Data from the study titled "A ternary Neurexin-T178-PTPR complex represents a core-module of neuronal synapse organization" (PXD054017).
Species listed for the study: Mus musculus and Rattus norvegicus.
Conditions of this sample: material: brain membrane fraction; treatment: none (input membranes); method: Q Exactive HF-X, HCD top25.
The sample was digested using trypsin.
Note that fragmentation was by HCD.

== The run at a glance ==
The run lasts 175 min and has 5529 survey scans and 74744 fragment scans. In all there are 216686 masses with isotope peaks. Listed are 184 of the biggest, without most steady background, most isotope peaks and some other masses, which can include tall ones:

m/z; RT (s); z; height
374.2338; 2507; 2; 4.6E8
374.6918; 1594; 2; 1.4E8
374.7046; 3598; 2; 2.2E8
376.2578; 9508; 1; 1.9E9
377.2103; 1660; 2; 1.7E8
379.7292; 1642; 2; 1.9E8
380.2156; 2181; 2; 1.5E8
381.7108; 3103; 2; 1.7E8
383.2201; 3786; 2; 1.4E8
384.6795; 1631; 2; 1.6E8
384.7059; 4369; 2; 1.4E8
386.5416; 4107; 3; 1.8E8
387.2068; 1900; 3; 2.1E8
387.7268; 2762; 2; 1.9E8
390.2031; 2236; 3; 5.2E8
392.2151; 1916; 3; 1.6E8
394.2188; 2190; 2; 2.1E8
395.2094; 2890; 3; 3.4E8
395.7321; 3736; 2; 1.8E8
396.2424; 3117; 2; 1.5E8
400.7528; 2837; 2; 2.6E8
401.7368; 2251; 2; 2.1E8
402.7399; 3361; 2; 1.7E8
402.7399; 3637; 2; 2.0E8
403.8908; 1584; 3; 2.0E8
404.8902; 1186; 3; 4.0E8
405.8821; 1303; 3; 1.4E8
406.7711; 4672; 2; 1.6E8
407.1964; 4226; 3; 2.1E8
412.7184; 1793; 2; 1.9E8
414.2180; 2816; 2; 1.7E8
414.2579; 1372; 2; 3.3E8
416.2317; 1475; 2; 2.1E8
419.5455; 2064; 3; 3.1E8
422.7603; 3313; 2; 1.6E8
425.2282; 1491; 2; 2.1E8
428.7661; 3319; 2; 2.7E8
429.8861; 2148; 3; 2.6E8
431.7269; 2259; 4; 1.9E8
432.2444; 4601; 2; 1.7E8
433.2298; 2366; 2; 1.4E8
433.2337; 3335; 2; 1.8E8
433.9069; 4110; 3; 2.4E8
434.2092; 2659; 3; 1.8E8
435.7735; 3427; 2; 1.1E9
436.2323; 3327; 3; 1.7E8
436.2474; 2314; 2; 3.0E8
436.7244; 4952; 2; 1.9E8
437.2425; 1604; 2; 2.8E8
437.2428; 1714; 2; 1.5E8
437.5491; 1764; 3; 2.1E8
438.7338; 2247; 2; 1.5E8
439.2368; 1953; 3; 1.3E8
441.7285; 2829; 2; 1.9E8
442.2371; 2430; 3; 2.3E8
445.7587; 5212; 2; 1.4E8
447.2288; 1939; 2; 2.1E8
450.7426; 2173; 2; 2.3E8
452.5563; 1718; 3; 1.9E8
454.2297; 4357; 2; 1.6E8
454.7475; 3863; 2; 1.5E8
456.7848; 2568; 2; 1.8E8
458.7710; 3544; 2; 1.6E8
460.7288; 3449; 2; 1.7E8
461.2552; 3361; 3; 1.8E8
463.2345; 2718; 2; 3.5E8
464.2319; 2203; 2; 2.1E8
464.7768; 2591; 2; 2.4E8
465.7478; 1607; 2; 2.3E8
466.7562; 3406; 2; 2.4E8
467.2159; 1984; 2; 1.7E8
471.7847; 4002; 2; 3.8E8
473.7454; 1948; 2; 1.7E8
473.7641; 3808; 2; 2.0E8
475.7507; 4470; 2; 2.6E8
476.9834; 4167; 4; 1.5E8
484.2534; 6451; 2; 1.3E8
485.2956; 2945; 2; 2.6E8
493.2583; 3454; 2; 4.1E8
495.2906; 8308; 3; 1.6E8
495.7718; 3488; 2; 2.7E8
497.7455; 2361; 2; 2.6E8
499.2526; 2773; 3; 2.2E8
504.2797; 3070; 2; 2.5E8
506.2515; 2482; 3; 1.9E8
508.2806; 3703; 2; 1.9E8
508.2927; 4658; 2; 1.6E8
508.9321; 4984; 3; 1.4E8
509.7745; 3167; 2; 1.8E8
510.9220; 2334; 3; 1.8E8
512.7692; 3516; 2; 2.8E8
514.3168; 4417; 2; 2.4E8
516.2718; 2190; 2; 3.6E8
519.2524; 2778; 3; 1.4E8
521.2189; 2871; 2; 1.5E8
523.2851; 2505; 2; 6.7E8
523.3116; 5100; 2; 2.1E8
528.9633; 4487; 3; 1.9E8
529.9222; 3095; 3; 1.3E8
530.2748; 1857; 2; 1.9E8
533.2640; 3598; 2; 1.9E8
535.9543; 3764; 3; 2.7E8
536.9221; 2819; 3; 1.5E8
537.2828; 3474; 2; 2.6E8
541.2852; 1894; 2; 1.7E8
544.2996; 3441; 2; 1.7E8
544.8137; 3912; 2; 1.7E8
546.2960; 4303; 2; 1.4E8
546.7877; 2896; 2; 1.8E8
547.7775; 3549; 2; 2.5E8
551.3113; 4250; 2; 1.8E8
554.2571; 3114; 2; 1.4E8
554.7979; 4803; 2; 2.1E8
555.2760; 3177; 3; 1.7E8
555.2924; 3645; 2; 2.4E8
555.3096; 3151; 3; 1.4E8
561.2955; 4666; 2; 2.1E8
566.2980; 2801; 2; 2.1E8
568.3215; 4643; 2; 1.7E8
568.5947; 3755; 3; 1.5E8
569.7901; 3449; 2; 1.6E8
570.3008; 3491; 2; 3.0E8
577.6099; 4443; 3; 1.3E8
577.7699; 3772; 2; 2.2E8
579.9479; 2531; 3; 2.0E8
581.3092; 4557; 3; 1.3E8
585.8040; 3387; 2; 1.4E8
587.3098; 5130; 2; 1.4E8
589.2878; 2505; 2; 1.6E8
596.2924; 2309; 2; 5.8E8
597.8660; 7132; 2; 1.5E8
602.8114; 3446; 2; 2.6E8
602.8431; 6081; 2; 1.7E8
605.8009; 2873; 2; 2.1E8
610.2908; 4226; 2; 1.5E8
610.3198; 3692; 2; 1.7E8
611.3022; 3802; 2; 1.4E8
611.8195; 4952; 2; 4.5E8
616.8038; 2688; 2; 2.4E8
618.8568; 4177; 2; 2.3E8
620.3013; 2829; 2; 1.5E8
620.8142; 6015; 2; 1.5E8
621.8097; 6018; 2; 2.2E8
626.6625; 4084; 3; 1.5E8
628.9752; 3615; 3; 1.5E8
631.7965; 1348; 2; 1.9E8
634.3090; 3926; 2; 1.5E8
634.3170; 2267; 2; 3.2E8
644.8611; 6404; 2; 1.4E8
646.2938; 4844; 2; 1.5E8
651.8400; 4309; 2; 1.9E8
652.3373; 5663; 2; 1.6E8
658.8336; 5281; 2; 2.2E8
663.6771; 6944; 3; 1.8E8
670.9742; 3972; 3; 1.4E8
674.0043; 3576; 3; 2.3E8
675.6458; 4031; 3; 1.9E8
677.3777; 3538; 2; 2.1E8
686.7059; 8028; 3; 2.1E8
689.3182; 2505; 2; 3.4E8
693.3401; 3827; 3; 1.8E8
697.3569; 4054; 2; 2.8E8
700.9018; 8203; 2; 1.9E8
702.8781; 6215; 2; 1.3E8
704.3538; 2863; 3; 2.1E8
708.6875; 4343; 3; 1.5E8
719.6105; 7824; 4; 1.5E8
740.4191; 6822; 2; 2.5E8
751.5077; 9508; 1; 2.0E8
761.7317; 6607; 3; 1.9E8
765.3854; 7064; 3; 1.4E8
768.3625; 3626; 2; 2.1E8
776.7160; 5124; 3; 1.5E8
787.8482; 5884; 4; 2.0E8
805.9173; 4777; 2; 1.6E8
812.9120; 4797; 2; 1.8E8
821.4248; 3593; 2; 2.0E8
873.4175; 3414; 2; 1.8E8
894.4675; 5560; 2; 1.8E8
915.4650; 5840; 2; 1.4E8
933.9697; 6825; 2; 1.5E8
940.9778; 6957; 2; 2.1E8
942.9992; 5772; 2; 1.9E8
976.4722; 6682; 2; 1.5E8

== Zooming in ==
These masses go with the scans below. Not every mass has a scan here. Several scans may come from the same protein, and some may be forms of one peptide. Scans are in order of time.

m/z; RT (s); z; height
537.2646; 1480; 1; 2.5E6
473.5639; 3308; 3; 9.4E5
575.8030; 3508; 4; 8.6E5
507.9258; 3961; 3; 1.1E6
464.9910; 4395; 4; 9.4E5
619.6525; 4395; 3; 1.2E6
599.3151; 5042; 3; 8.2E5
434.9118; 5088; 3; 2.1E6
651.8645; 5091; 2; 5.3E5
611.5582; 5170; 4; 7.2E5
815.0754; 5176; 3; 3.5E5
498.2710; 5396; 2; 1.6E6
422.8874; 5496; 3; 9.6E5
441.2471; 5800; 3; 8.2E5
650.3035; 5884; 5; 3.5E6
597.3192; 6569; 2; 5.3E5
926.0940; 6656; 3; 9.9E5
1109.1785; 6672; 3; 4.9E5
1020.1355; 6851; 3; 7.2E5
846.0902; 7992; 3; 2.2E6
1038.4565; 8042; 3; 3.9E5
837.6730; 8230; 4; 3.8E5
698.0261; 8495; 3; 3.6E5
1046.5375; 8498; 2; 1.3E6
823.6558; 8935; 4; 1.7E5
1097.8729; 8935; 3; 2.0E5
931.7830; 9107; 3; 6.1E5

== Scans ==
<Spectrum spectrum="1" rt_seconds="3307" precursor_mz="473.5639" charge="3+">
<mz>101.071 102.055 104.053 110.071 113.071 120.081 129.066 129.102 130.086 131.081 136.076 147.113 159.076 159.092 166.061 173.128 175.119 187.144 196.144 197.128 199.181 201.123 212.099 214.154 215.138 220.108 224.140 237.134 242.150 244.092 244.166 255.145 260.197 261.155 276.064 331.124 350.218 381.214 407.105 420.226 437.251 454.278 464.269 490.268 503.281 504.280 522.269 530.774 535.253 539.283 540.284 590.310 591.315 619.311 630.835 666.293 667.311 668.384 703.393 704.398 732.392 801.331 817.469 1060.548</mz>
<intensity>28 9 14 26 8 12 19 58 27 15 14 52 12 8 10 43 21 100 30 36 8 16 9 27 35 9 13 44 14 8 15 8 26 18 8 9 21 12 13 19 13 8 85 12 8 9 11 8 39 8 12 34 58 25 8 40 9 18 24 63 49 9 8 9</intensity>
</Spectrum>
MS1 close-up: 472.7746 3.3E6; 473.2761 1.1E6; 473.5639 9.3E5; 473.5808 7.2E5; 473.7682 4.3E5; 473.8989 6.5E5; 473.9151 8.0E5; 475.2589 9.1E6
Assigned peaks:
y1+ +K 147.11
y2+ +L 260.20
y3+ +C[Carbamidomethyl] 420.23
y4+ +D 535.25
y5+ +M 666.29
b2+ +VH 237.13
b3+ +I 350.22
b4+ +S 437.25
y1-H2O+ 129.10
y1-NH3+ 130.09
internal MDC[Carbamidomethyl] 407.11
imm Q 101.07
imm M 104.05
imm H 110.07
Proposed sequence: VHISQSTMDC[Carbamidomethyl]LK [99%]

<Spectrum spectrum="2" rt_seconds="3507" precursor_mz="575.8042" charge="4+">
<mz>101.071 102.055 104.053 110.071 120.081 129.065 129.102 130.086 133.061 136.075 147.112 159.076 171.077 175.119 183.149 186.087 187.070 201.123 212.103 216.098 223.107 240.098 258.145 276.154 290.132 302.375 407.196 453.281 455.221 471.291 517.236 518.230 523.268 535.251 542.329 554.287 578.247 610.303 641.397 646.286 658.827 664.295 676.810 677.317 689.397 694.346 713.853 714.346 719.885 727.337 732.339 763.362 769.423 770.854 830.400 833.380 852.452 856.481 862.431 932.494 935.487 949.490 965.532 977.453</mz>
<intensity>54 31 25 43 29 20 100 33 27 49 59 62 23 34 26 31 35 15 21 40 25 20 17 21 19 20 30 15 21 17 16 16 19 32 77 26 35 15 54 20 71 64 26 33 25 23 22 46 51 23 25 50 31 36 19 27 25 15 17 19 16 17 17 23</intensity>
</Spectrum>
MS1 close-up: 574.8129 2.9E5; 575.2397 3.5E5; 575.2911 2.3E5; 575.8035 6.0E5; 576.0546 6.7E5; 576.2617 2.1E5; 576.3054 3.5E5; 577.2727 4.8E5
Assigned peaks:
y1+ +K 147.11
y2+ +E 276.15
y3+ +M 407.20
y4+ +Q 535.25
y5+ +E 664.30
y6+ +V 763.36
y7+ +V 862.43
y8+ +D 977.45
y10++ +NK 610.30
y11++ +P 658.83
y14++ +SQQ 830.40
b4+ 471.29
b5+ +A 542.33
b6+ +V 641.40
b8+ +SQ 856.48
b13++ 719.89
b14++ +V 769.42
y1-H2O+ 129.10
y1-NH3+ 130.09
y2-H2O+ 258.15
y4-H2O+ 517.24
y4-NH3+ 518.23
y5-H2O+ 646.29
y12-H2O++ 713.85
y12-NH3++ 714.35
b4-H2O+ 453.28
internal PN 212.10
internal SQ 216.10
internal PNKD 455.22
internal PNKDV 554.29
imm Q 101.07
imm E 102.06
imm M 104.05
Proposed sequence: KLQTAVSQQPNKDVVEQMEK [99%]

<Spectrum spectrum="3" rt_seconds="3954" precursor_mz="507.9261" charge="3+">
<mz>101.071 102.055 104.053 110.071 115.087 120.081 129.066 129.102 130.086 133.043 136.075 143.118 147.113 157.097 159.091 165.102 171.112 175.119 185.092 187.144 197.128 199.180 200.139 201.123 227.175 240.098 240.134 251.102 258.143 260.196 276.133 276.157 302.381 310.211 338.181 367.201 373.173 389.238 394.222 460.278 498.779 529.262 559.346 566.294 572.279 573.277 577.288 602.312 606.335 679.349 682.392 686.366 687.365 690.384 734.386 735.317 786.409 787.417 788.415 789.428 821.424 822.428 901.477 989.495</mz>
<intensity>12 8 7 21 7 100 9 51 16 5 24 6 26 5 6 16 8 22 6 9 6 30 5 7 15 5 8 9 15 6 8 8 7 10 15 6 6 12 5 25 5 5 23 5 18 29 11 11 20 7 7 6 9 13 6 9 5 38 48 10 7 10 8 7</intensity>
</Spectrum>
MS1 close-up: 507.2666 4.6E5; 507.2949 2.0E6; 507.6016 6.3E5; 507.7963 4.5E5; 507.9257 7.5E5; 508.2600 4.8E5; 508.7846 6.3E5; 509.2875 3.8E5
Assigned peaks:
y1+ +K 147.11
y2+ +E 276.16
y3+ +L 389.24
y4+ +A 460.28
y5+ +V 559.35
y6+ +M 690.38
y7++ +P 394.22
y9+ +DS 989.50
b2+ +FQ 276.13
y1-H2O+ 129.10
y1-NH3+ 130.09
y2-H2O+ 258.14
internal EKD 373.17
imm Q 101.07
imm E 102.06
imm M 104.05
imm F 120.08
Proposed sequence: FQEKDSPMVALEK [99%]

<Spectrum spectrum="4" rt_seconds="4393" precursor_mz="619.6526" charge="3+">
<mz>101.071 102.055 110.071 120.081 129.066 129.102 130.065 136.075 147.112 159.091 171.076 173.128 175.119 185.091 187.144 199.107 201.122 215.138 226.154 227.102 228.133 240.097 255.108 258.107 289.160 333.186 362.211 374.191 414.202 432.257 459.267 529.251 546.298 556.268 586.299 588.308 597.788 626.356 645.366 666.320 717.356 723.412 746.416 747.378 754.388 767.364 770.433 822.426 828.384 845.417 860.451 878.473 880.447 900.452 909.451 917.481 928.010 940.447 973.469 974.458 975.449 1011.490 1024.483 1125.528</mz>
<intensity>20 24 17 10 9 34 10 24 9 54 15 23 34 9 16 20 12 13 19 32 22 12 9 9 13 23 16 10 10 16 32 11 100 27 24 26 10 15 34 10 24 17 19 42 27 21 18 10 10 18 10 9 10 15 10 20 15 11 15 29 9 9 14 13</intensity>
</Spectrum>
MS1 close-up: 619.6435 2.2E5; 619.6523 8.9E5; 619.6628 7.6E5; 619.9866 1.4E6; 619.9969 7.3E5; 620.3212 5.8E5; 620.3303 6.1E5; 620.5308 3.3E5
Assigned peaks:
y1+ +R 175.12
y3+ +AS 333.19
y4+ +V 432.26
y5+ +N 546.30
y6+ +V 645.37
y7+ +T 746.42
y8+ +N 860.45
y9+ +G 917.48
b2+ +KP 226.15
b6+ 754.39
b9++ +WGN 556.27
y9-NH3+ 900.45
b10-H2O++ 597.79
imm H 110.07
imm Y 136.08
imm W 159.09
Proposed sequence: KPHYDIWGNTVNVASR [99%]
Probably mixed in: LKAIEQSIEQEEGLNR, charge 3, m/z 619.66; its peaks: y2+ 289.16, y4+ 459.27, y5+ 588.31, y6+ 717.36, b7+ 770.43, y7+ 845.42, y8+ 974.46

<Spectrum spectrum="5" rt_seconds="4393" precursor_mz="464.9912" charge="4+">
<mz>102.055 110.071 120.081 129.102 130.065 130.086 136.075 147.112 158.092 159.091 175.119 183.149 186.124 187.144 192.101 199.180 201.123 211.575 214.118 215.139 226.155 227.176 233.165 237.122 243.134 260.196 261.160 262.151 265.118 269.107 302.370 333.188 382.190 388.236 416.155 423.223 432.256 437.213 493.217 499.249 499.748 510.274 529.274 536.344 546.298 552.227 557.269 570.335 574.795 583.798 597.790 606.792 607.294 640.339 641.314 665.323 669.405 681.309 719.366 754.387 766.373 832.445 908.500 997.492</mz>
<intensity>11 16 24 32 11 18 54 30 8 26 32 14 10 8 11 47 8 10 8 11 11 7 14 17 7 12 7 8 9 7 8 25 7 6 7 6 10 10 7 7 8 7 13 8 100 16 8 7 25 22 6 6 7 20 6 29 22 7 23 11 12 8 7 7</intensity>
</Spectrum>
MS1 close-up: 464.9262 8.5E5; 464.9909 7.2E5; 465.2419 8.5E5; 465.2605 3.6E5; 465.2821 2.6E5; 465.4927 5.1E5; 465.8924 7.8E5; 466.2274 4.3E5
Same neutral mass as scan 4, at another charge and at about the same time. The peaks in common include that scan's b2+, b6+, y1+, y3+, y4+ and y5+.
Assigned peaks:
y1+ +R 175.12
y2+ +S 262.15
y3+ +A 333.19
y4+ +V 432.26
y5+ +N 546.30
b2+ +KP 226.16
b6+ 754.39
b8+ +WG 997.49
b8++ 499.25
b10++ +NT 606.79
y1-NH3+ 158.09
y5-NH3+ 529.27
b10-H2O++ 597.79
internal HYD 416.16
imm H 110.07
imm Y 136.08
imm W 159.09
b8++ iso1 499.75
b10++ iso1 607.29
Proposed sequence: KPHYDIWGNTVNVASR [99%]

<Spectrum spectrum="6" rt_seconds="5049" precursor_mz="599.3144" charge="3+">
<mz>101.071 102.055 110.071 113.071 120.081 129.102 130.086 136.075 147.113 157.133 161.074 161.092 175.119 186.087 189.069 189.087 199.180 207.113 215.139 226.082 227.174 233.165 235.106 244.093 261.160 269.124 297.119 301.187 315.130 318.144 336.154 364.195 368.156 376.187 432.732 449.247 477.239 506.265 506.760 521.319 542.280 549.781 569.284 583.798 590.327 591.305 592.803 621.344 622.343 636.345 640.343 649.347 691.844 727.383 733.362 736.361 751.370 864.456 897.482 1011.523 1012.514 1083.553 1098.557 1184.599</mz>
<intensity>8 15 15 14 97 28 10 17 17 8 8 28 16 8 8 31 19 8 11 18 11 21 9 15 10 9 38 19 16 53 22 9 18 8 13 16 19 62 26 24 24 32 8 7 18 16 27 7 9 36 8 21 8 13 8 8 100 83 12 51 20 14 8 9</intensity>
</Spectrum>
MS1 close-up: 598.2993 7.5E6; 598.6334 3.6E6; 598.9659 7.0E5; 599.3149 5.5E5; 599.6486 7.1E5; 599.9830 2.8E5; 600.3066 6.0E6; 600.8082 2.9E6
Assigned peaks:
y1+ +R 175.12
y4+ +SQS 477.24
y5+ +L 590.33
y6+ +H 727.38
y6++ 364.20
y8+ +GL 897.48
y8++ 449.25
y9+ +N[Deamidated] 1012.51
y9++ 506.76
y10+ +A 1083.55
y10++ 542.28
y11+ +T 1184.60
y11++ 592.80
y12++ +L 649.35
b2+ +EN 244.09
b3+ +A 315.13
y11-H2O++ 583.80
y12-H2O++ 640.34
b2-H2O+ 226.08
b3-H2O+ 297.12
b4-H2O+ 368.16
a1+ 102.06
imm Q 101.07
imm H 110.07
Proposed sequence: ENAALLTAN[Deamidated]GLHLSQSR [99%]

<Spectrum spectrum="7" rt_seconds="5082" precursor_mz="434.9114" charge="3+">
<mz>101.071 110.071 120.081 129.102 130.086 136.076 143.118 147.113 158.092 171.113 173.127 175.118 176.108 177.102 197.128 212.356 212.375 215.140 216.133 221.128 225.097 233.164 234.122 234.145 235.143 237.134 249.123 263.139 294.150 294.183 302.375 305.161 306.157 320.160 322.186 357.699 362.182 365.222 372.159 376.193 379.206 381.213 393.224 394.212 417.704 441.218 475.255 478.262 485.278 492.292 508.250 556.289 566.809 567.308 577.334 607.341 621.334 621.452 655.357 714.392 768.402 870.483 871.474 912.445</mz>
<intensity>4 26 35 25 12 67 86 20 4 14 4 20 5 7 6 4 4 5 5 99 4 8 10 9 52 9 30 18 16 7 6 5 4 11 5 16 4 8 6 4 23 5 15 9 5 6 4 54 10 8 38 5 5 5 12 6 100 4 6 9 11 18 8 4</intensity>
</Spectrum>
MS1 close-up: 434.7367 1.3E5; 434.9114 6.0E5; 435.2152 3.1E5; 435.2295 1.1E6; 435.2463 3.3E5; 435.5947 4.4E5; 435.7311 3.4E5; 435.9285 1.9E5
Assigned peaks:
y1+ +K 147.11
y2+ +S 234.15
y3+ +F 381.21
y4+ +P 478.26
y5+ +V 577.33
y6+ +H 714.39
y6++ 357.70
y8+ +GV 870.48
y9++ +V 485.28
y10++ +Y 566.81
b2+ +AV 171.11
y1-H2O+ 129.10
y1-NH3+ 130.09
y2-H2O+ 216.13
y11-H2O++ 607.34
a2+ 143.12
internal GVH 294.15
internal YVG 320.16
internal VGVH 393.22
imm H 110.07
imm F 120.08
imm Y 136.08
y10++ iso1 567.31
y8+ iso1 871.47
Proposed sequence: AVYVGVHVPFSK [99%]

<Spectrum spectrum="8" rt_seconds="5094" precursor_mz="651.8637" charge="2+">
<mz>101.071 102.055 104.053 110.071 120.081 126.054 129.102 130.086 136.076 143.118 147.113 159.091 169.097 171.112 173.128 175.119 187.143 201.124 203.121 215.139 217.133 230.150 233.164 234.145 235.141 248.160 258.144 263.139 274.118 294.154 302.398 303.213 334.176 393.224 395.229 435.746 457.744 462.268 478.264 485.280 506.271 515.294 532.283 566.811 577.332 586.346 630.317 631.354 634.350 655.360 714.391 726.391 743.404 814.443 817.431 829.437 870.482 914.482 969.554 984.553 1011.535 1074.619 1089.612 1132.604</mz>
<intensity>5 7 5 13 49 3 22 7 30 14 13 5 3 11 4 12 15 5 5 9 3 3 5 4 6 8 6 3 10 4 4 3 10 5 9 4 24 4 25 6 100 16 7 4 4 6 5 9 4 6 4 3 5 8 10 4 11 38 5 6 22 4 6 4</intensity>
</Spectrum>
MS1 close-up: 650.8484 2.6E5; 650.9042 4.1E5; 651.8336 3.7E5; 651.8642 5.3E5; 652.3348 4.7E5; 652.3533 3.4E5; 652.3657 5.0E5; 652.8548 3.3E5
Same neutral mass as scan 7, at another charge and at about the same time. Recurring here: scan 7's y1+, y2+, y4+, y5+, y6+, y8+, y9++ and y10++.
Assigned peaks:
y1+ +K 147.11
y2+ +S 234.15
y4+ +PF 478.26
y5+ +V 577.33
y6+ +H 714.39
y8+ +GV 870.48
y8++ 435.75
y9+ +V 969.55
y9++ 485.28
y10+ +Y 1132.60
y10++ 566.81
b2+ +AV 171.11
b3+ +Y 334.18
b7+ 726.39
y1-H2O+ 129.10
y1-NH3+ 130.09
a2+ 143.12
internal GVH 294.15
internal VGVH 393.22
imm H 110.07
imm F 120.08
imm Y 136.08
Proposed sequence: AVYVGVHVPFSK [99%]

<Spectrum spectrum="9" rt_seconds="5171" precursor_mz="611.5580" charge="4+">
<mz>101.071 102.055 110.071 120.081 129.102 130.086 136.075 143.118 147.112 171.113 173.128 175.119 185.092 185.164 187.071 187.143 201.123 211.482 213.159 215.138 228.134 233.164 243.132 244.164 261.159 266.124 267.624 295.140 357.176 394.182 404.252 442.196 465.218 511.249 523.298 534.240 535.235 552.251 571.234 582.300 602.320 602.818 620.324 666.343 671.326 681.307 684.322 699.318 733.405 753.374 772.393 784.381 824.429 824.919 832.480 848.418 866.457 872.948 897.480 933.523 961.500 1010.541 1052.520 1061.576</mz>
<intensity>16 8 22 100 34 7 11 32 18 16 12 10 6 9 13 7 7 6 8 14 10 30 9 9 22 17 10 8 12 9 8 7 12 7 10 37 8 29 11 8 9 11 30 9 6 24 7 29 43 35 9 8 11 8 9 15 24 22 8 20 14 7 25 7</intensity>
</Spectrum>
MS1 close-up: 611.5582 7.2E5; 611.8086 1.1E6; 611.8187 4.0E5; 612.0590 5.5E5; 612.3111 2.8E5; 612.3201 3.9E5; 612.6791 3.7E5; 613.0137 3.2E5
Assigned peaks:
y1+ +K 147.11
y3+ +KE 404.25
y5+ +SE 620.32
y6+ +I 733.41
y7+ +V 832.48
y8+ +T 933.52
y9+ +Q 1061.58
y14++ 824.43
y15++ +P 872.95
y15+++ 582.30
b2+ +HQ 266.12
b3+ +Q 394.18
b4+ +A 465.22
b5+ +S 552.25
b6+ +F 699.32
y1-H2O+ 129.10
y1-NH3+ 130.09
y13-NH3++ 772.39
b5-H2O+ 534.24
b5-H2O++ 267.62
b6-H2O+ 681.31
a6+ 671.33
internal TV-CO 173.13
internal PS 185.09
internal VI-CO 185.16
internal TV 201.12
internal VI 213.16
internal EL-CO 215.14
internal EL 243.13
internal PSQE 442.20
internal PSQEE 571.23
internal PSQEEL 684.32
imm Q 101.07
imm E 102.06
imm H 110.07
imm F 120.08
b5-H2O+ iso1 535.24
y14++ iso1 824.92
Proposed sequence: HQQASFPSQEELQTVISEKEK [99%]
Probably mixed in: GLGEISAATEFK, charge 2, m/z 611.82; its peaks: b2+ 171.11, b3+ 228.13, b4+ 357.18, y6+ 666.34, y7+ 753.37, y8+ 866.46, y10+ 1052.52

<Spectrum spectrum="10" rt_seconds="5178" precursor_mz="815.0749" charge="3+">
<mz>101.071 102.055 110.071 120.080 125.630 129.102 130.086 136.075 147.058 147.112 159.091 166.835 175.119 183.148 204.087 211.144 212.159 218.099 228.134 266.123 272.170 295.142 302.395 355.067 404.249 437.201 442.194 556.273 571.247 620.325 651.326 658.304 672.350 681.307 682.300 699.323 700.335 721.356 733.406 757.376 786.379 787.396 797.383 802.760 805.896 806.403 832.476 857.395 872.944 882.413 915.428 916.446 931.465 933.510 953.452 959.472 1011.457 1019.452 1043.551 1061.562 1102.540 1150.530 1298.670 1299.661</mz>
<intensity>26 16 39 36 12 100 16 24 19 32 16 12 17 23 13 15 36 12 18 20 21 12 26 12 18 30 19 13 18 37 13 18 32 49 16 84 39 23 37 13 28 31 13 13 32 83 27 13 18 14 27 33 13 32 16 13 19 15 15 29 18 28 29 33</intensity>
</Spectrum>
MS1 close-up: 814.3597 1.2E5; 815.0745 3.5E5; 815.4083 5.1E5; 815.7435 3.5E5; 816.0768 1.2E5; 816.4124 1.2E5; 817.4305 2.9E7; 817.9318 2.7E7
Same neutral mass as scan 9, in a different charge state and at about the same time. The peaks in common include scan 9's y1+, y3+, y5+, y6+, y7+, y8+, y9+ and y15++.
Assigned peaks:
y1+ +K 147.11
y3+ +KE 404.25
y5+ +SE 620.33
y6+ +I 733.41
y7+ +V 832.48
y8+ +T 933.51
y9+ +Q 1061.56
y15++ 872.94
b2+ +HQ 266.12
b6+ 699.32
b8++ +PS 442.19
b9+ +Q 1011.46
y1-H2O+ 129.10
y1-NH3+ 130.09
y9-H2O+ 1043.55
b6-H2O+ 681.31
b6-NH3+ 682.30
b14-H2O++ 797.38
imm Q 101.07
imm E 102.06
imm H 110.07
imm F 120.08
b6+ iso1 700.34
Proposed sequence: HQQASFPSQEELQTVISEKEK [99%]

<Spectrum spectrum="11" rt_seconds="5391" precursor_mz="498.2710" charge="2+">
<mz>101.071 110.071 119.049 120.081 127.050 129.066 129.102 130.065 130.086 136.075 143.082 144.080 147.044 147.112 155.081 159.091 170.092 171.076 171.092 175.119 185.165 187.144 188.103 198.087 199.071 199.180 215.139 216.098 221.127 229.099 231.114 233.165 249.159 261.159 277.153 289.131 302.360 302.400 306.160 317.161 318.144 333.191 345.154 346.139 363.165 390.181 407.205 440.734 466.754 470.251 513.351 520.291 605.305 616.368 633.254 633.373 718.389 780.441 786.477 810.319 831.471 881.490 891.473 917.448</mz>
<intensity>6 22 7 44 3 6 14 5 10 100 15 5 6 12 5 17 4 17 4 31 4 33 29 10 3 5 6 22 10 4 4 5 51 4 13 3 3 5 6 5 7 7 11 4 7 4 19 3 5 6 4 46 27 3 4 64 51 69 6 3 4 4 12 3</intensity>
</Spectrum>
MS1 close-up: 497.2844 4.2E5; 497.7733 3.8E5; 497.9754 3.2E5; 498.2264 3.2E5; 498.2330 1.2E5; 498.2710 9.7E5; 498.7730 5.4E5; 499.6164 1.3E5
Assigned peaks:
y1+ +R 175.12
y2+ +M 306.16
y3+ +T 407.21
y4+ +L 520.29
y5+ +L 633.37
y6+ +F 780.44
y7+ +T 881.49
b2+ +NT 216.10
b3+ +F 363.17
y2-NH3+ 289.13
y3-NH3+ 390.18
b2-H2O+ 198.09
b2-NH3+ 199.07
b3-H2O+ 345.15
b3-NH3+ 346.14
a2+ 188.10
internal LT-CO 187.14
internal LT 215.14
internal FL-CO 233.17
internal FL 261.16
imm F 120.08
Proposed sequence: NTFLLTMR [99%]

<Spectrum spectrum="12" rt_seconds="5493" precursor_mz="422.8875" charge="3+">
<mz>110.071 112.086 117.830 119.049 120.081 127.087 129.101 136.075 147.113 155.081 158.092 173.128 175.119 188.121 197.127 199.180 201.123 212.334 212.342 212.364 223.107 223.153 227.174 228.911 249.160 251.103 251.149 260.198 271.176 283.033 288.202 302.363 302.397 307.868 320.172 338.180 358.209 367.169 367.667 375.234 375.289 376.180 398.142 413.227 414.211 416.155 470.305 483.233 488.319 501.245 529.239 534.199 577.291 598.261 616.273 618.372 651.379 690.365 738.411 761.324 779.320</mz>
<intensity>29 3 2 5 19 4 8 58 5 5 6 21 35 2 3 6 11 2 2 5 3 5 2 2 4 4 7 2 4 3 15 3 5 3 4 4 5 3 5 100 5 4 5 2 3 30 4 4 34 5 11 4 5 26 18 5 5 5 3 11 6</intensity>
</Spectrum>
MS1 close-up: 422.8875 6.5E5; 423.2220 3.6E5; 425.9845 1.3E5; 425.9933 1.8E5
Assigned peaks:
y1+ +R 175.12
y2+ +L 288.20
y3+ +S 375.23
y3++ 188.12
y4+ +L 488.32
y5+ +Y 651.38
y6+ +S 738.41
b3+ +DYH 416.16
b4+ +L 529.24
b5+ +S 616.27
y1-NH3+ 158.09
y2-NH3+ 271.18
y3-NH3+ 358.21
y4-H2O+ 470.31
b3-H2O+ 398.14
b5-H2O+ 598.26
b6-H2O+ 761.32
a2+ 251.10
a4+ 501.25
internal LS-CO 173.13
internal LS 201.12
internal HL-CO 223.15
internal HL 251.15
internal HLS-H2O 320.17
internal HLS 338.18
internal YHL 414.21
imm H 110.07
imm R-NH3 112.09
imm Y 136.08
Proposed sequence: DYHLSYLSLR [99%]

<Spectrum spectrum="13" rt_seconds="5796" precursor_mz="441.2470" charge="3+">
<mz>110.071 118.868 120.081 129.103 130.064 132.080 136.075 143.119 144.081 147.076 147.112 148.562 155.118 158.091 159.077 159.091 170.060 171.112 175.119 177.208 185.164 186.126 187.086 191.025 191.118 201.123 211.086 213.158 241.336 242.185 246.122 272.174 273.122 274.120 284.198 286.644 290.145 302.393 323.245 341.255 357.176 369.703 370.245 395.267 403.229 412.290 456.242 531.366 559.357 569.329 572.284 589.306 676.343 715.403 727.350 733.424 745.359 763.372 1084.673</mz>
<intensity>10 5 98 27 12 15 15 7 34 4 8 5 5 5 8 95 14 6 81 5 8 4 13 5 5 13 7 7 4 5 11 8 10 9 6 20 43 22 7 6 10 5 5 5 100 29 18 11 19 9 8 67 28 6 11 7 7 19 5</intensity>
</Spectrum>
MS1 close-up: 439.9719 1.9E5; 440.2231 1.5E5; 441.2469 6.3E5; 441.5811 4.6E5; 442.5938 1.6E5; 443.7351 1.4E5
Assigned peaks:
y1+ +R 175.12
y2+ +D 290.15
y3+ +I 403.23
y4+ +W 589.31
y5+ +S 676.34
y6+ +S 763.37
b2+ +KL 242.19
b3+ +V 341.26
b4+ +A 412.29
b5+ +F 559.36
b7+ +SS 733.42
y1-NH3+ 158.09
y2-NH3+ 273.12
y4-NH3+ 572.28
y4-NH3++ 286.64
y6-H2O+ 745.36
b3-H2O+ 323.25
b4-NH3+ 395.27
b7-H2O+ 715.40
a5+ 531.37
internal VA-CO 143.12
internal VA 171.11
internal LV-CO 185.16
internal LV 213.16
internal SW-CO 246.12
internal SW 274.12
internal LVA 284.20
imm F 120.08
imm W 159.09
Proposed sequence: KLVAFSSWIDR [99%]

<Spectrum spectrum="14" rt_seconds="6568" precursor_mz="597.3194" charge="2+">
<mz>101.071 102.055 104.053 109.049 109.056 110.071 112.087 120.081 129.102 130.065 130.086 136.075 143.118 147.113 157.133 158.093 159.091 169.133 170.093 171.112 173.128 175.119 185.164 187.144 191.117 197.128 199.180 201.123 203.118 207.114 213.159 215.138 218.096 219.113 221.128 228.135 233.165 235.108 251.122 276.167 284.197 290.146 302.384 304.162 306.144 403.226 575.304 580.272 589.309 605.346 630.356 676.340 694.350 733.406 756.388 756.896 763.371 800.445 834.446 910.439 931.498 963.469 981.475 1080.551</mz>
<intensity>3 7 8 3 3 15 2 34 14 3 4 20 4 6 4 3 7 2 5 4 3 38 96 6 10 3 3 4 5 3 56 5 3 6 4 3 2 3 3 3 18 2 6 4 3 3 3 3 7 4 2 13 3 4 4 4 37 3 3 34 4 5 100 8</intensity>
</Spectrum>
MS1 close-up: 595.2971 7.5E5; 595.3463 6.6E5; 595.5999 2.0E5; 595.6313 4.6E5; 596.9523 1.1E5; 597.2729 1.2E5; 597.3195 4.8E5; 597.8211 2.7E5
Relative to scan 13, this peptide measures about 128.09 Da lighter. The peaks in common include that scan's y1+, y2+, y3+, y4+, y5+ and y6+. Shifted by that mass: scan 13's b3+ to 213.16 (b2+ here), b4+ to 284.20 (b3+ here).
Assigned peaks:
y1+ +R 175.12
y2+ +D 290.15
y3+ +I 403.23
y4+ +W 589.31
y5+ +S 676.34
y6+ +S 763.37
y7+ +F 910.44
y8+ +A 981.48
y9+ +V 1080.55
b2+ +LV 213.16
b3+ +A 284.20
y1-NH3+ 158.09
y8-H2O+ 963.47
a2+ 185.16
internal VA-CO 143.12
internal VA 171.11
internal AF-CO 191.12
internal FS-CO 207.11
internal AF 219.11
internal FS 235.11
internal AFS 306.14
imm R-NH3 112.09
imm F 120.08
imm W 159.09
Proposed sequence: LVAFSSWIDR [99%]

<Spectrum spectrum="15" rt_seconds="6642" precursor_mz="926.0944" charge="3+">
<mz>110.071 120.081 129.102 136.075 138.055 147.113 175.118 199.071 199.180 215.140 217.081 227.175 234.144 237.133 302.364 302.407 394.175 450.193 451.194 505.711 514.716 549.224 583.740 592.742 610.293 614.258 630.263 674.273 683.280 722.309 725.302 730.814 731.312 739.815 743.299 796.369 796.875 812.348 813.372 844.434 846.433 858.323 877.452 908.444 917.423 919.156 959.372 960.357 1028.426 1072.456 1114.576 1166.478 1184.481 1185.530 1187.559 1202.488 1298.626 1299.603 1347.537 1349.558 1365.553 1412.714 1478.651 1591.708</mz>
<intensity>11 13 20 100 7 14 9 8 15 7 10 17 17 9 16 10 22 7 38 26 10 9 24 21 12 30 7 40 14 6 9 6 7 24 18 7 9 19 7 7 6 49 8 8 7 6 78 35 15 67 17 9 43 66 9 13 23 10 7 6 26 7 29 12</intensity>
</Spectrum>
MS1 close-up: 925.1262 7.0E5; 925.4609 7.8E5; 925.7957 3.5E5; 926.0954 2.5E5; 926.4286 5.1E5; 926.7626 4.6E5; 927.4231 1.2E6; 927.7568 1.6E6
Assigned peaks:
y1+ +K 147.11
y2+ +S 234.14
y3+ +C[Carbamidomethyl] 394.18
y4+ +G 451.19
y5+ +Y 614.26
y6+ +E 743.30
y7+ +D 858.32
y8+ +T 959.37
y9+ +I 1072.46
y10+ +L 1185.53
y11+ +I 1298.63
b2+ +HV 237.13
b6+ 610.29
b8+ +SD 812.35
b9++ +S 450.19
b10+ +E 1028.43
b10++ 514.72
b12+ +SS 1202.49
b13+ +Y 1365.55
b13++ 683.28
b14+ +L 1478.65
b14++ 739.82
b15+ +I 1591.71
b15++ 796.37
y1-H2O+ 129.10
b10-H2O++ 505.71
b11-H2O++ 549.22
b12-H2O+ 1184.48
b12-H2O++ 592.74
b13-H2O+ 1347.54
b13-H2O++ 674.27
b14-H2O++ 730.81
b14-NH3++ 731.31
internal SE-H2O 199.07
internal LI-CO 199.18
internal IT 215.14
internal SE 217.08
internal LI 227.18
imm H 110.07
imm Y 136.08
b15++ iso1 796.88
Proposed sequence: HVTSNASDSESSYLILITDEYGC[Carbamidomethyl]SK [99%]

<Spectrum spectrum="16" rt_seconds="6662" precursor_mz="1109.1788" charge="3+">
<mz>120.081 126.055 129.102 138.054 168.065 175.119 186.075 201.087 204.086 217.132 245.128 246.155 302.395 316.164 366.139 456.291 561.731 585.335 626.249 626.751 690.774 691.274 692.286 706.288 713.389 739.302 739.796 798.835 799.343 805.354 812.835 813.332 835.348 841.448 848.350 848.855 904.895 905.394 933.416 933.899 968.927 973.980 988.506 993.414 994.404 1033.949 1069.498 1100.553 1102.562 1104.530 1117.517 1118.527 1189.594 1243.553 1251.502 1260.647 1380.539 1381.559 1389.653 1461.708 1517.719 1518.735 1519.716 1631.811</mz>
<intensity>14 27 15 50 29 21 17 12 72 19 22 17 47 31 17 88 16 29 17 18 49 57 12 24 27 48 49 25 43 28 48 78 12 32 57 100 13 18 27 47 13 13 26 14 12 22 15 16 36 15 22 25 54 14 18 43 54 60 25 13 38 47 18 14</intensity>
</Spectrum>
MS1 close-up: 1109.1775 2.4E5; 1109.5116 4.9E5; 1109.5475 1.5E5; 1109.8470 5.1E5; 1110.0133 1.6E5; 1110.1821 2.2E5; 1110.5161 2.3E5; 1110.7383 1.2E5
Assigned peaks:
y1+ +R 175.12
y2+ +A 246.16
y4+ +PI 456.29
y5+ +E 585.34
y6+ +Q 713.39
y7+ +Q 841.45
y8+ +F 988.51
y9+ +N 1102.56
y10+ +S 1189.59
y11+ +A 1260.65
y12+ +E 1389.65
y14+ +GA 1517.72
b6+ 706.29
b7+ +V 805.35
b9+ +GM 993.41
b10++ +E 561.73
b11+ +E 1251.50
b11++ 626.25
b12+ +E 1380.54
b12++ 690.77
b13++ +P 739.30
b14++ +F 812.84
b15++ +A 848.35
b16++ +L 904.90
b17++ +G 933.42
b18++ +A 968.93
b3-NH3+ 366.14
internal AE 201.09
internal PF-CO 217.13
internal PF 245.13
internal PFA 316.16
imm F 120.08
b11++ iso1 626.75
b12++ iso1 691.27
b13++ iso1 739.80
b14++ iso1 813.33
b15++ iso1 848.86
b16++ iso1 905.39
b9+ iso1 994.40
b12+ iso1 1381.56
y14+ iso1 1518.74
y14+ iso2 1519.72
Proposed sequence: [Gln->pyro-Glu]-QRDHGEVGMEEEPFALGAEASNFQQEPIAR [99%]

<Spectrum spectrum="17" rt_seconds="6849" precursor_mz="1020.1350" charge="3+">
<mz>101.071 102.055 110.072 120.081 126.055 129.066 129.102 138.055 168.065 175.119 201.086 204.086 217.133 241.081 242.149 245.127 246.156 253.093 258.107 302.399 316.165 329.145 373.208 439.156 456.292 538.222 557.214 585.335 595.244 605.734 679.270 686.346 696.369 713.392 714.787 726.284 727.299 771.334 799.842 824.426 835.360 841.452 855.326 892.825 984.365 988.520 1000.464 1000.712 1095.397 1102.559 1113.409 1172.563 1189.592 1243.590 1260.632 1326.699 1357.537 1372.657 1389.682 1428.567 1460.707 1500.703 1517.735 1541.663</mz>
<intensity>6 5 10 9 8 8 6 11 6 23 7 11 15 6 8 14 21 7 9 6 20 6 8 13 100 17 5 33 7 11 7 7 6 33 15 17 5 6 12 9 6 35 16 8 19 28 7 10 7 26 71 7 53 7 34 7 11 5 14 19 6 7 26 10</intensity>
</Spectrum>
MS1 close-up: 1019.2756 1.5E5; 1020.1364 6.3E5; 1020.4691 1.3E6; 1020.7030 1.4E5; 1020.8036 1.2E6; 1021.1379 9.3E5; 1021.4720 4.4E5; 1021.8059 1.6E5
Compared with scan 16, this peptide measures about 267.13 Da lighter. Recurring here: that scan's y6+, y7+, y8+, y9+, y10+, y11+, y12+ and y14+. Moved by the same mass: scan 16's b6+ to 439.16 (b4+ here), b7+ to 538.22 (b5+ here), b9+ to 726.28 (b7+ here), b11+ to 984.37 (b9+ here), b12+ to 1113.41 (b10+ here).
Assigned peaks:
y1+ +R 175.12
y2+ +A 246.16
y4+ +PI 456.29
y5+ +E 585.34
y6+ +Q 713.39
y7+ +Q 841.45
y8+ +F 988.52
y9+ +N 1102.56
y10+ +S 1189.59
y11+ +A 1260.63
y12+ +E 1389.68
y13+ +A 1460.71
y14+ +G 1517.74
b2+ +DH 253.09
b4+ +GE 439.16
b5+ +V 538.22
b6+ +G 595.24
b7+ +M 726.28
b8+ +E 855.33
b9+ +E 984.37
b10+ +E 1113.41
b10++ 557.21
b11++ +P 605.73
b12+ +F 1357.54
b12++ 679.27
b13+ +A 1428.57
b13++ 714.79
b14+ +L 1541.66
b14++ 771.33
b15++ +G 799.84
b16++ +A 835.36
y6-NH3+ 696.37
y7-NH3+ 824.43
y10-NH3+ 1172.56
y11-NH3+ 1243.59
y12-NH3+ 1372.66
y12-H2O++ 686.35
y14-NH3+ 1500.70
b10-H2O+ 1095.40
internal GA 129.07
internal AE 201.09
internal PF-CO 217.13
internal ALG 242.15
internal PF 245.13
internal QE 258.11
internal PFA 316.17
internal GAEA 329.15
imm Q 101.07
imm E 102.06
imm H 110.07
imm F 120.08
b7+ iso1 727.30
Proposed sequence: DHGEVGMEEEPFALGAEASNFQQEPIAR [99%]

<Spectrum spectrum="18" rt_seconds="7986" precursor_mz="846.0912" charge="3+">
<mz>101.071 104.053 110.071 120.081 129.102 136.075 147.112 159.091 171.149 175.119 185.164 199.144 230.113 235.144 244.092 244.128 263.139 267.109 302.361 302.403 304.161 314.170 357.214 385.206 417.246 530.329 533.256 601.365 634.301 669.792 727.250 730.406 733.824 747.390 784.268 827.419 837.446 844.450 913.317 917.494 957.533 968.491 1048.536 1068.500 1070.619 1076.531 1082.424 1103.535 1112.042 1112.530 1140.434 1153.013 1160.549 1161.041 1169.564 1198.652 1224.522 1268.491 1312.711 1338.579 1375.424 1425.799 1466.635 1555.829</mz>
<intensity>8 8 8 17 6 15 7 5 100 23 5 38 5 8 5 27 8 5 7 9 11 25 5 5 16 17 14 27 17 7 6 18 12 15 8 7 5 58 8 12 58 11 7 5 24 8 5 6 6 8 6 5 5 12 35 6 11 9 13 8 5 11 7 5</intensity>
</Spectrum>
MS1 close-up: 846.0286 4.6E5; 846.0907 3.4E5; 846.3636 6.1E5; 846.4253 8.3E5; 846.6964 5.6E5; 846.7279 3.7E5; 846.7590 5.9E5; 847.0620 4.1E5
Assigned peaks:
y1+ +R 175.12
y2+ +E 304.16
y3+ +L 417.25
y4+ +L 530.33
y5+ +A 601.37
y6+ +E 730.41
y7+ +N 844.45
y8+ +L 957.53
y9+ +L 1070.62
y11+ +NQ 1312.71
y12+ +L 1425.80
y16++ 968.49
y18++ +SE 1076.53
y19++ +A 1112.04
y20++ +D 1169.56
b2+ +VV 199.14
b3+ +D 314.17
b4+ +A 385.21
b11+ 1224.52
b12+ +N 1338.58
b12++ 669.79
b13+ +Q 1466.64
b13++ 733.82
y7-NH3+ 827.42
y14-H2O++ 837.45
y19-NH3++ 1103.54
y20-H2O++ 1160.55
y20-NH3++ 1161.04
a2+ 171.15
a4+ 357.21
internal NE 244.09
internal EH 267.11
imm Q 101.07
imm H 110.07
y19++ iso1 1112.53
Proposed sequence: VVDASEDEHELNQLLNEALLER [99%]

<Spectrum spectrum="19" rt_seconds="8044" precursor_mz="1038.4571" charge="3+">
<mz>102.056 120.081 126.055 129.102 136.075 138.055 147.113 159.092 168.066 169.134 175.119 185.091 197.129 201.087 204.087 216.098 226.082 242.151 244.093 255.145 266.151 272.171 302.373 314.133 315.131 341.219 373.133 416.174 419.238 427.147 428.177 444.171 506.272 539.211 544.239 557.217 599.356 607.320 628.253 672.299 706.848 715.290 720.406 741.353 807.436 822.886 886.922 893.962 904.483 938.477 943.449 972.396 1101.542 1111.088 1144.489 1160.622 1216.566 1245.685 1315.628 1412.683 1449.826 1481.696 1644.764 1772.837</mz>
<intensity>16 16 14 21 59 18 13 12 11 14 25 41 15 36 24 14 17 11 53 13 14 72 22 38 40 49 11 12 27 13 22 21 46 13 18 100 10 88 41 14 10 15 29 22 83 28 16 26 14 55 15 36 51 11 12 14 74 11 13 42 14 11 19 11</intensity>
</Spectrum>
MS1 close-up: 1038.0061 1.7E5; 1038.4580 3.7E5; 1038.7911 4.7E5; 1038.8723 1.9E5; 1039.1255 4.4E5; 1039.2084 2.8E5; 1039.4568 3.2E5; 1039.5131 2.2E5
Assigned peaks: -
Proposed sequence: no confident match

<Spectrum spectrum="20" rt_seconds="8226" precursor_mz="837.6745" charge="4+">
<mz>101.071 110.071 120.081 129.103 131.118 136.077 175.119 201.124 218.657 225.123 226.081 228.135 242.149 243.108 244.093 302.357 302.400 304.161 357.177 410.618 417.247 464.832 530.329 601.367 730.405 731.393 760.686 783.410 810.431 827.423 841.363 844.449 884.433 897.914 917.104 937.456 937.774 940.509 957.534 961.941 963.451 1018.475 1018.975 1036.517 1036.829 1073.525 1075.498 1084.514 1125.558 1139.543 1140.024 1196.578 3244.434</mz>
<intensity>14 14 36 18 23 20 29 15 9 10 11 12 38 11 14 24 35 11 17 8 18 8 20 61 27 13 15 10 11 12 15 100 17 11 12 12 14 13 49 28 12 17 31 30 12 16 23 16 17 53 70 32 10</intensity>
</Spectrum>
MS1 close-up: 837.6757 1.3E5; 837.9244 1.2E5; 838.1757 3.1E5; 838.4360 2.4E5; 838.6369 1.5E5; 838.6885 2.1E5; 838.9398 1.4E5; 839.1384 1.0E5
Against scan 18, the neutral mass is about 811.42 Da heavier. The peaks in common include scan 18's y1+, y2+, y3+, y4+, y5+, y6+, y7+ and y8+. Moved by the same mass, divided by the ion's charge: scan 18's b12++ to 1075.50 (b19++ here), b13++ to 1139.54 (b20++ here).
Assigned peaks:
y1+ +R 175.12
y2+ +E 304.16
y3+ +L 417.25
y4+ +L 530.33
y5+ +A 601.37
y6+ +E 730.41
y7+ +N 844.45
y8+ +L 957.53
b2+ +LQ 242.15
b3+ +D 357.18
b17++ 961.94
b18++ +L 1018.48
b19++ +N 1075.50
b20++ +Q 1139.54
y7-NH3+ 827.42
y8-NH3+ 940.51
b2-NH3+ 225.12
internal LN 228.14
internal NQ 243.11
internal QD 244.09
imm Q 101.07
imm H 110.07
b18++ iso1 1018.98
Proposed sequence: LQDLADRVVDASEDEHELNQLLNEALLER [99%]

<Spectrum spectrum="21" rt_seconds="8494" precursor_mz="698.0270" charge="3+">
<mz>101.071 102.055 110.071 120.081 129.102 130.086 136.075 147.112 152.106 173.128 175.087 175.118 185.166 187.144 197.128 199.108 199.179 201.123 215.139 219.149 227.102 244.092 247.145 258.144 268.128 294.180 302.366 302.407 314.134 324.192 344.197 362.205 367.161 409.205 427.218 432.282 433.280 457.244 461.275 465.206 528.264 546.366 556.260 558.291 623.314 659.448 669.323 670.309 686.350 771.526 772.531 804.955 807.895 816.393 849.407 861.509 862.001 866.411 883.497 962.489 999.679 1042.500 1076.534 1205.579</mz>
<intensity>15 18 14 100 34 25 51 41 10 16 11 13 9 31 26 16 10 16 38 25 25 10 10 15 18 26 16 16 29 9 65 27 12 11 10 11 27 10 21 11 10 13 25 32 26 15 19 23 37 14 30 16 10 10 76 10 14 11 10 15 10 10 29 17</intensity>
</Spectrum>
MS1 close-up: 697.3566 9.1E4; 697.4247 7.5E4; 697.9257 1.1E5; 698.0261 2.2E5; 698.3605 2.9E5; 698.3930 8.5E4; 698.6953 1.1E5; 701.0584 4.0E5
Assigned peaks:
y1+ +K 147.11
y2+ +F 294.18
y3+ +Y 457.24
y4+ +T 558.29
y5+ +Q 686.35
y6+ +Y 849.41
y7+ +L 962.49
y8+ +N 1076.53
y9+ +E 1205.58
y13++ 816.39
b2+ +LT 215.14
b3+ +F 362.21
b4+ +V 461.28
y1-H2O+ 129.10
y1-NH3+ 130.09
y5-NH3+ 669.32
y13-NH3++ 807.90
b2-H2O+ 197.13
b3-H2O+ 344.20
a2+ 187.14
a4+ 433.28
internal SL-CO 173.13
internal PE-CO 199.11
internal SL 201.12
internal FV-CO 219.15
internal PE 227.10
internal EN 244.09
internal FV 247.15
internal PES 314.13
internal PESL 427.22
internal PESLE 556.26
internal PESLEN 670.31
imm Q 101.07
imm E 102.06
imm F 120.08
imm Y 136.08
Proposed sequence: LTFVPESLENLYQTYFK [98%]

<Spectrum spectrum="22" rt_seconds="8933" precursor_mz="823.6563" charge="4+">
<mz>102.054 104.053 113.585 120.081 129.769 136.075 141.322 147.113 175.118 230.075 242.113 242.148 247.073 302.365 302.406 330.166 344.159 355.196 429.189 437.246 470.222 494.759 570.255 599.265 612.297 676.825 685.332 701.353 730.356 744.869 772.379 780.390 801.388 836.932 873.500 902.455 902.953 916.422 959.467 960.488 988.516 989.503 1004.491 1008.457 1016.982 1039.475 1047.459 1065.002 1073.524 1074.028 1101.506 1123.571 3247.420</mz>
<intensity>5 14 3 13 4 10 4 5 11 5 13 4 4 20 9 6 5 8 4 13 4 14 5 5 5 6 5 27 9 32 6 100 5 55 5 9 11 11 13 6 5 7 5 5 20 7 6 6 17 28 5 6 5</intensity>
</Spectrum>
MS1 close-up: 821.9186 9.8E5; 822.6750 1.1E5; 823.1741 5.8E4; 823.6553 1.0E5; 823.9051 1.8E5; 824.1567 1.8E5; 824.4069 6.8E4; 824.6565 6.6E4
Assigned peaks:
y1+ +R 175.12
y7++ 437.25
y8+ +D 988.52
y8++ 494.76
y12++ 701.35
y13++ +S 744.87
y14++ +A 780.39
y15++ +I 836.93
y16++ +M 902.46
y17++ +N 959.47
y18++ +D 1016.98
y19++ +L 1073.52
b7+ 730.36
b8+ +A 801.39
b9+ +D 916.42
b10+ +M 1047.46
y18-NH3++ 1008.46
y19-NH3++ 1065.00
b3-H2O+ 242.11
b4-H2O+ 355.20
b5-H2O+ 470.22
b6-H2O+ 599.27
internal DN 230.08
internal QL 242.15
internal DM 247.07
internal TLD 330.17
internal ASGQ 344.16
internal DEIA 429.19
imm E 102.05
imm M 104.05
y16++ iso1 902.95
y19++ iso1 1074.03
Proposed sequence: ASTLDEIADMVLDNMIASGQLDDSIRENVR [90%]

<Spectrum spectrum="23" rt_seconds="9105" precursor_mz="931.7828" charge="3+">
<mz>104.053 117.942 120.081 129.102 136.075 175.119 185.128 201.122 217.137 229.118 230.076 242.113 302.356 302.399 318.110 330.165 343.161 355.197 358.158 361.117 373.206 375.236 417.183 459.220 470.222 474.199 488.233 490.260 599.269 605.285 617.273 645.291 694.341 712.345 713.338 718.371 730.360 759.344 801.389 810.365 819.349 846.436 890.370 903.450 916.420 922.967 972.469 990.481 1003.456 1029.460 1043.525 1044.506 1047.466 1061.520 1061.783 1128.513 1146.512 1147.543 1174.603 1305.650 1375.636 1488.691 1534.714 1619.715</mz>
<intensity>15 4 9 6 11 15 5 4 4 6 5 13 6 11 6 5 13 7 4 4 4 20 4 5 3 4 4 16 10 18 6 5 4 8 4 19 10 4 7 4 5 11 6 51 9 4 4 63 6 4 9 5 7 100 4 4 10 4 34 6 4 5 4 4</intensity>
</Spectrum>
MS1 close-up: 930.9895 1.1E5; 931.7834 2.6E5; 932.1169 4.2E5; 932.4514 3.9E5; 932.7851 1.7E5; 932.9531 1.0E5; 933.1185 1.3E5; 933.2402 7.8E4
Compared with scan 22, the neutral mass is about 498.27 Da lighter. Recurring here: scan 22's b7+, b8+, b9+, b10+ and y1+.
Assigned peaks:
y1+ +R 175.12
y3+ +SI 375.24
y4+ +D 490.26
y5+ +D 605.29
y6+ +L 718.37
y7+ +Q 846.44
y8+ +G 903.45
y9+ +S 990.48
y10+ +A 1061.52
y11+ +I 1174.60
y12+ +M 1305.65
y14+ +DN 1534.71
b4+ 373.21
b5+ +D 488.23
b6+ +E 617.27
b7+ +I 730.36
b8+ +A 801.39
b9+ +D 916.42
b10+ +M 1047.47
b11+ +V 1146.51
b14+ +LDN 1488.69
b15+ +M 1619.72
y9-H2O+ 972.47
y10-H2O+ 1043.53
y10-NH3+ 1044.51
y14-NH3++ 759.34
b3-H2O+ 242.11
b4-H2O+ 355.20
b5-H2O+ 470.22
b6-H2O+ 599.27
b7-H2O+ 712.35
b10-H2O+ 1029.46
b11-H2O+ 1128.51
internal IA 185.13
internal SI 201.12
internal LD 229.12
internal DN 230.08
internal ADM 318.11
internal TLD 330.17
internal LDN 343.16
internal LDE 358.16
internal DNM 361.12
internal ADMV 417.18
internal DMVL 459.22
internal LDNM 474.20
imm M 104.05
b7-H2O+ iso1 713.34
Proposed sequence: ASTLDEIADMVLDNMIASGQLDDSIR [99%]

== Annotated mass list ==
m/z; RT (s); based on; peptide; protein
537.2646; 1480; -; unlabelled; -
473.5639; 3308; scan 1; VHISQSTMDC[Carbamidomethyl]LK; Adcy3
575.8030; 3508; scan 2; KLQTAVSQQPNKDVVEQMEK; Ktn1
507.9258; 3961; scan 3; FQEKDSPMVALEK; Adcy3
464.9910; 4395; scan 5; KPHYDIWGNTVNVASR; Adcy3
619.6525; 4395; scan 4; KPHYDIWGNTVNVASR; Adcy3
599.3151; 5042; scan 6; ENAALLTAN[Deamidated]GLHLSQSR; Synpo
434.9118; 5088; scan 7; AVYVGVHVPFSK; Slc4a7
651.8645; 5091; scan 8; AVYVGVHVPFSK; Slc4a7
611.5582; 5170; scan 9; HQQASFPSQEELQTVISEKEK; Ktn1
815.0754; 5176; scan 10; HQQASFPSQEELQTVISEKEK; Ktn1
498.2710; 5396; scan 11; NTFLLTMR; Adcy3
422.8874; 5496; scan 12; DYHLSYLSLR; Slc4a7
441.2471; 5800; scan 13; KLVAFSSWIDR; Adcy3
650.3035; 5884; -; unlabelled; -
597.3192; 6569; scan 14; LVAFSSWIDR; Adcy3
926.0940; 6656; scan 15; HVTSNASDSESSYLILITDEYGC[Carbamidomethyl]SK; Dlg1
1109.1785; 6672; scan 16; [Gln->pyro-Glu]-QRDHGEVGMEEEPFALGAEASNFQQEPIAR; Synpo
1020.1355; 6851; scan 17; DHGEVGMEEEPFALGAEASNFQQEPIAR; Synpo
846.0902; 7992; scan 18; VVDASEDEHELNQLLNEALLER; Adcy3
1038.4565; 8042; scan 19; unlabelled; -
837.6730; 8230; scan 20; LQDLADRVVDASEDEHELNQLLNEALLER; Adcy3
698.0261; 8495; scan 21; LTFVPESLENLYQTYFK; Adcy3
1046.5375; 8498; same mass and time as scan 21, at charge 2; LTFVPESLENLYQTYFK; Adcy3
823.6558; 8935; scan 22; ASTLDEIADMVLDNMIASGQLDDSIRENVR; Slc4a7
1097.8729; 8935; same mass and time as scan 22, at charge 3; ASTLDEIADMVLDNMIASGQLDDSIRENVR; Slc4a7
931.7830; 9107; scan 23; ASTLDEIADMVLDNMIASGQLDDSIR; Slc4a7

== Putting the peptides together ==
- Scans 1, 3, 4, 5, 11, 13, 14, 18, 20 and 21: 9 peptides of Adenylate cyclase type 3 (Adcy3, Q8VHH7). These scans cover residues 55-71, 454-465, 568-596, 606-613, 689-699, 806-818 and 1059-1074 of its 1145 residues.
- Scans 2, 9 and 10: 2 peptides of Kinectin (Ktn1, Q61595). These scans cover residues 719-738 and 962-982 of its 1327 residues.
- Scans 6, 16 and 17: 3 peptides of Synaptopodin (Synpo, Q8CC35). These scans cover residues 271-287 and 639-668 of its 929 residues.
- Scans 7, 8, 12, 22 and 23: 4 peptides of Sodium bicarbonate cotransporter 3 (Slc4a7, Q8BTY2). These scans cover residues 47-58, 185-214 and 552-561 of its 1034 residues.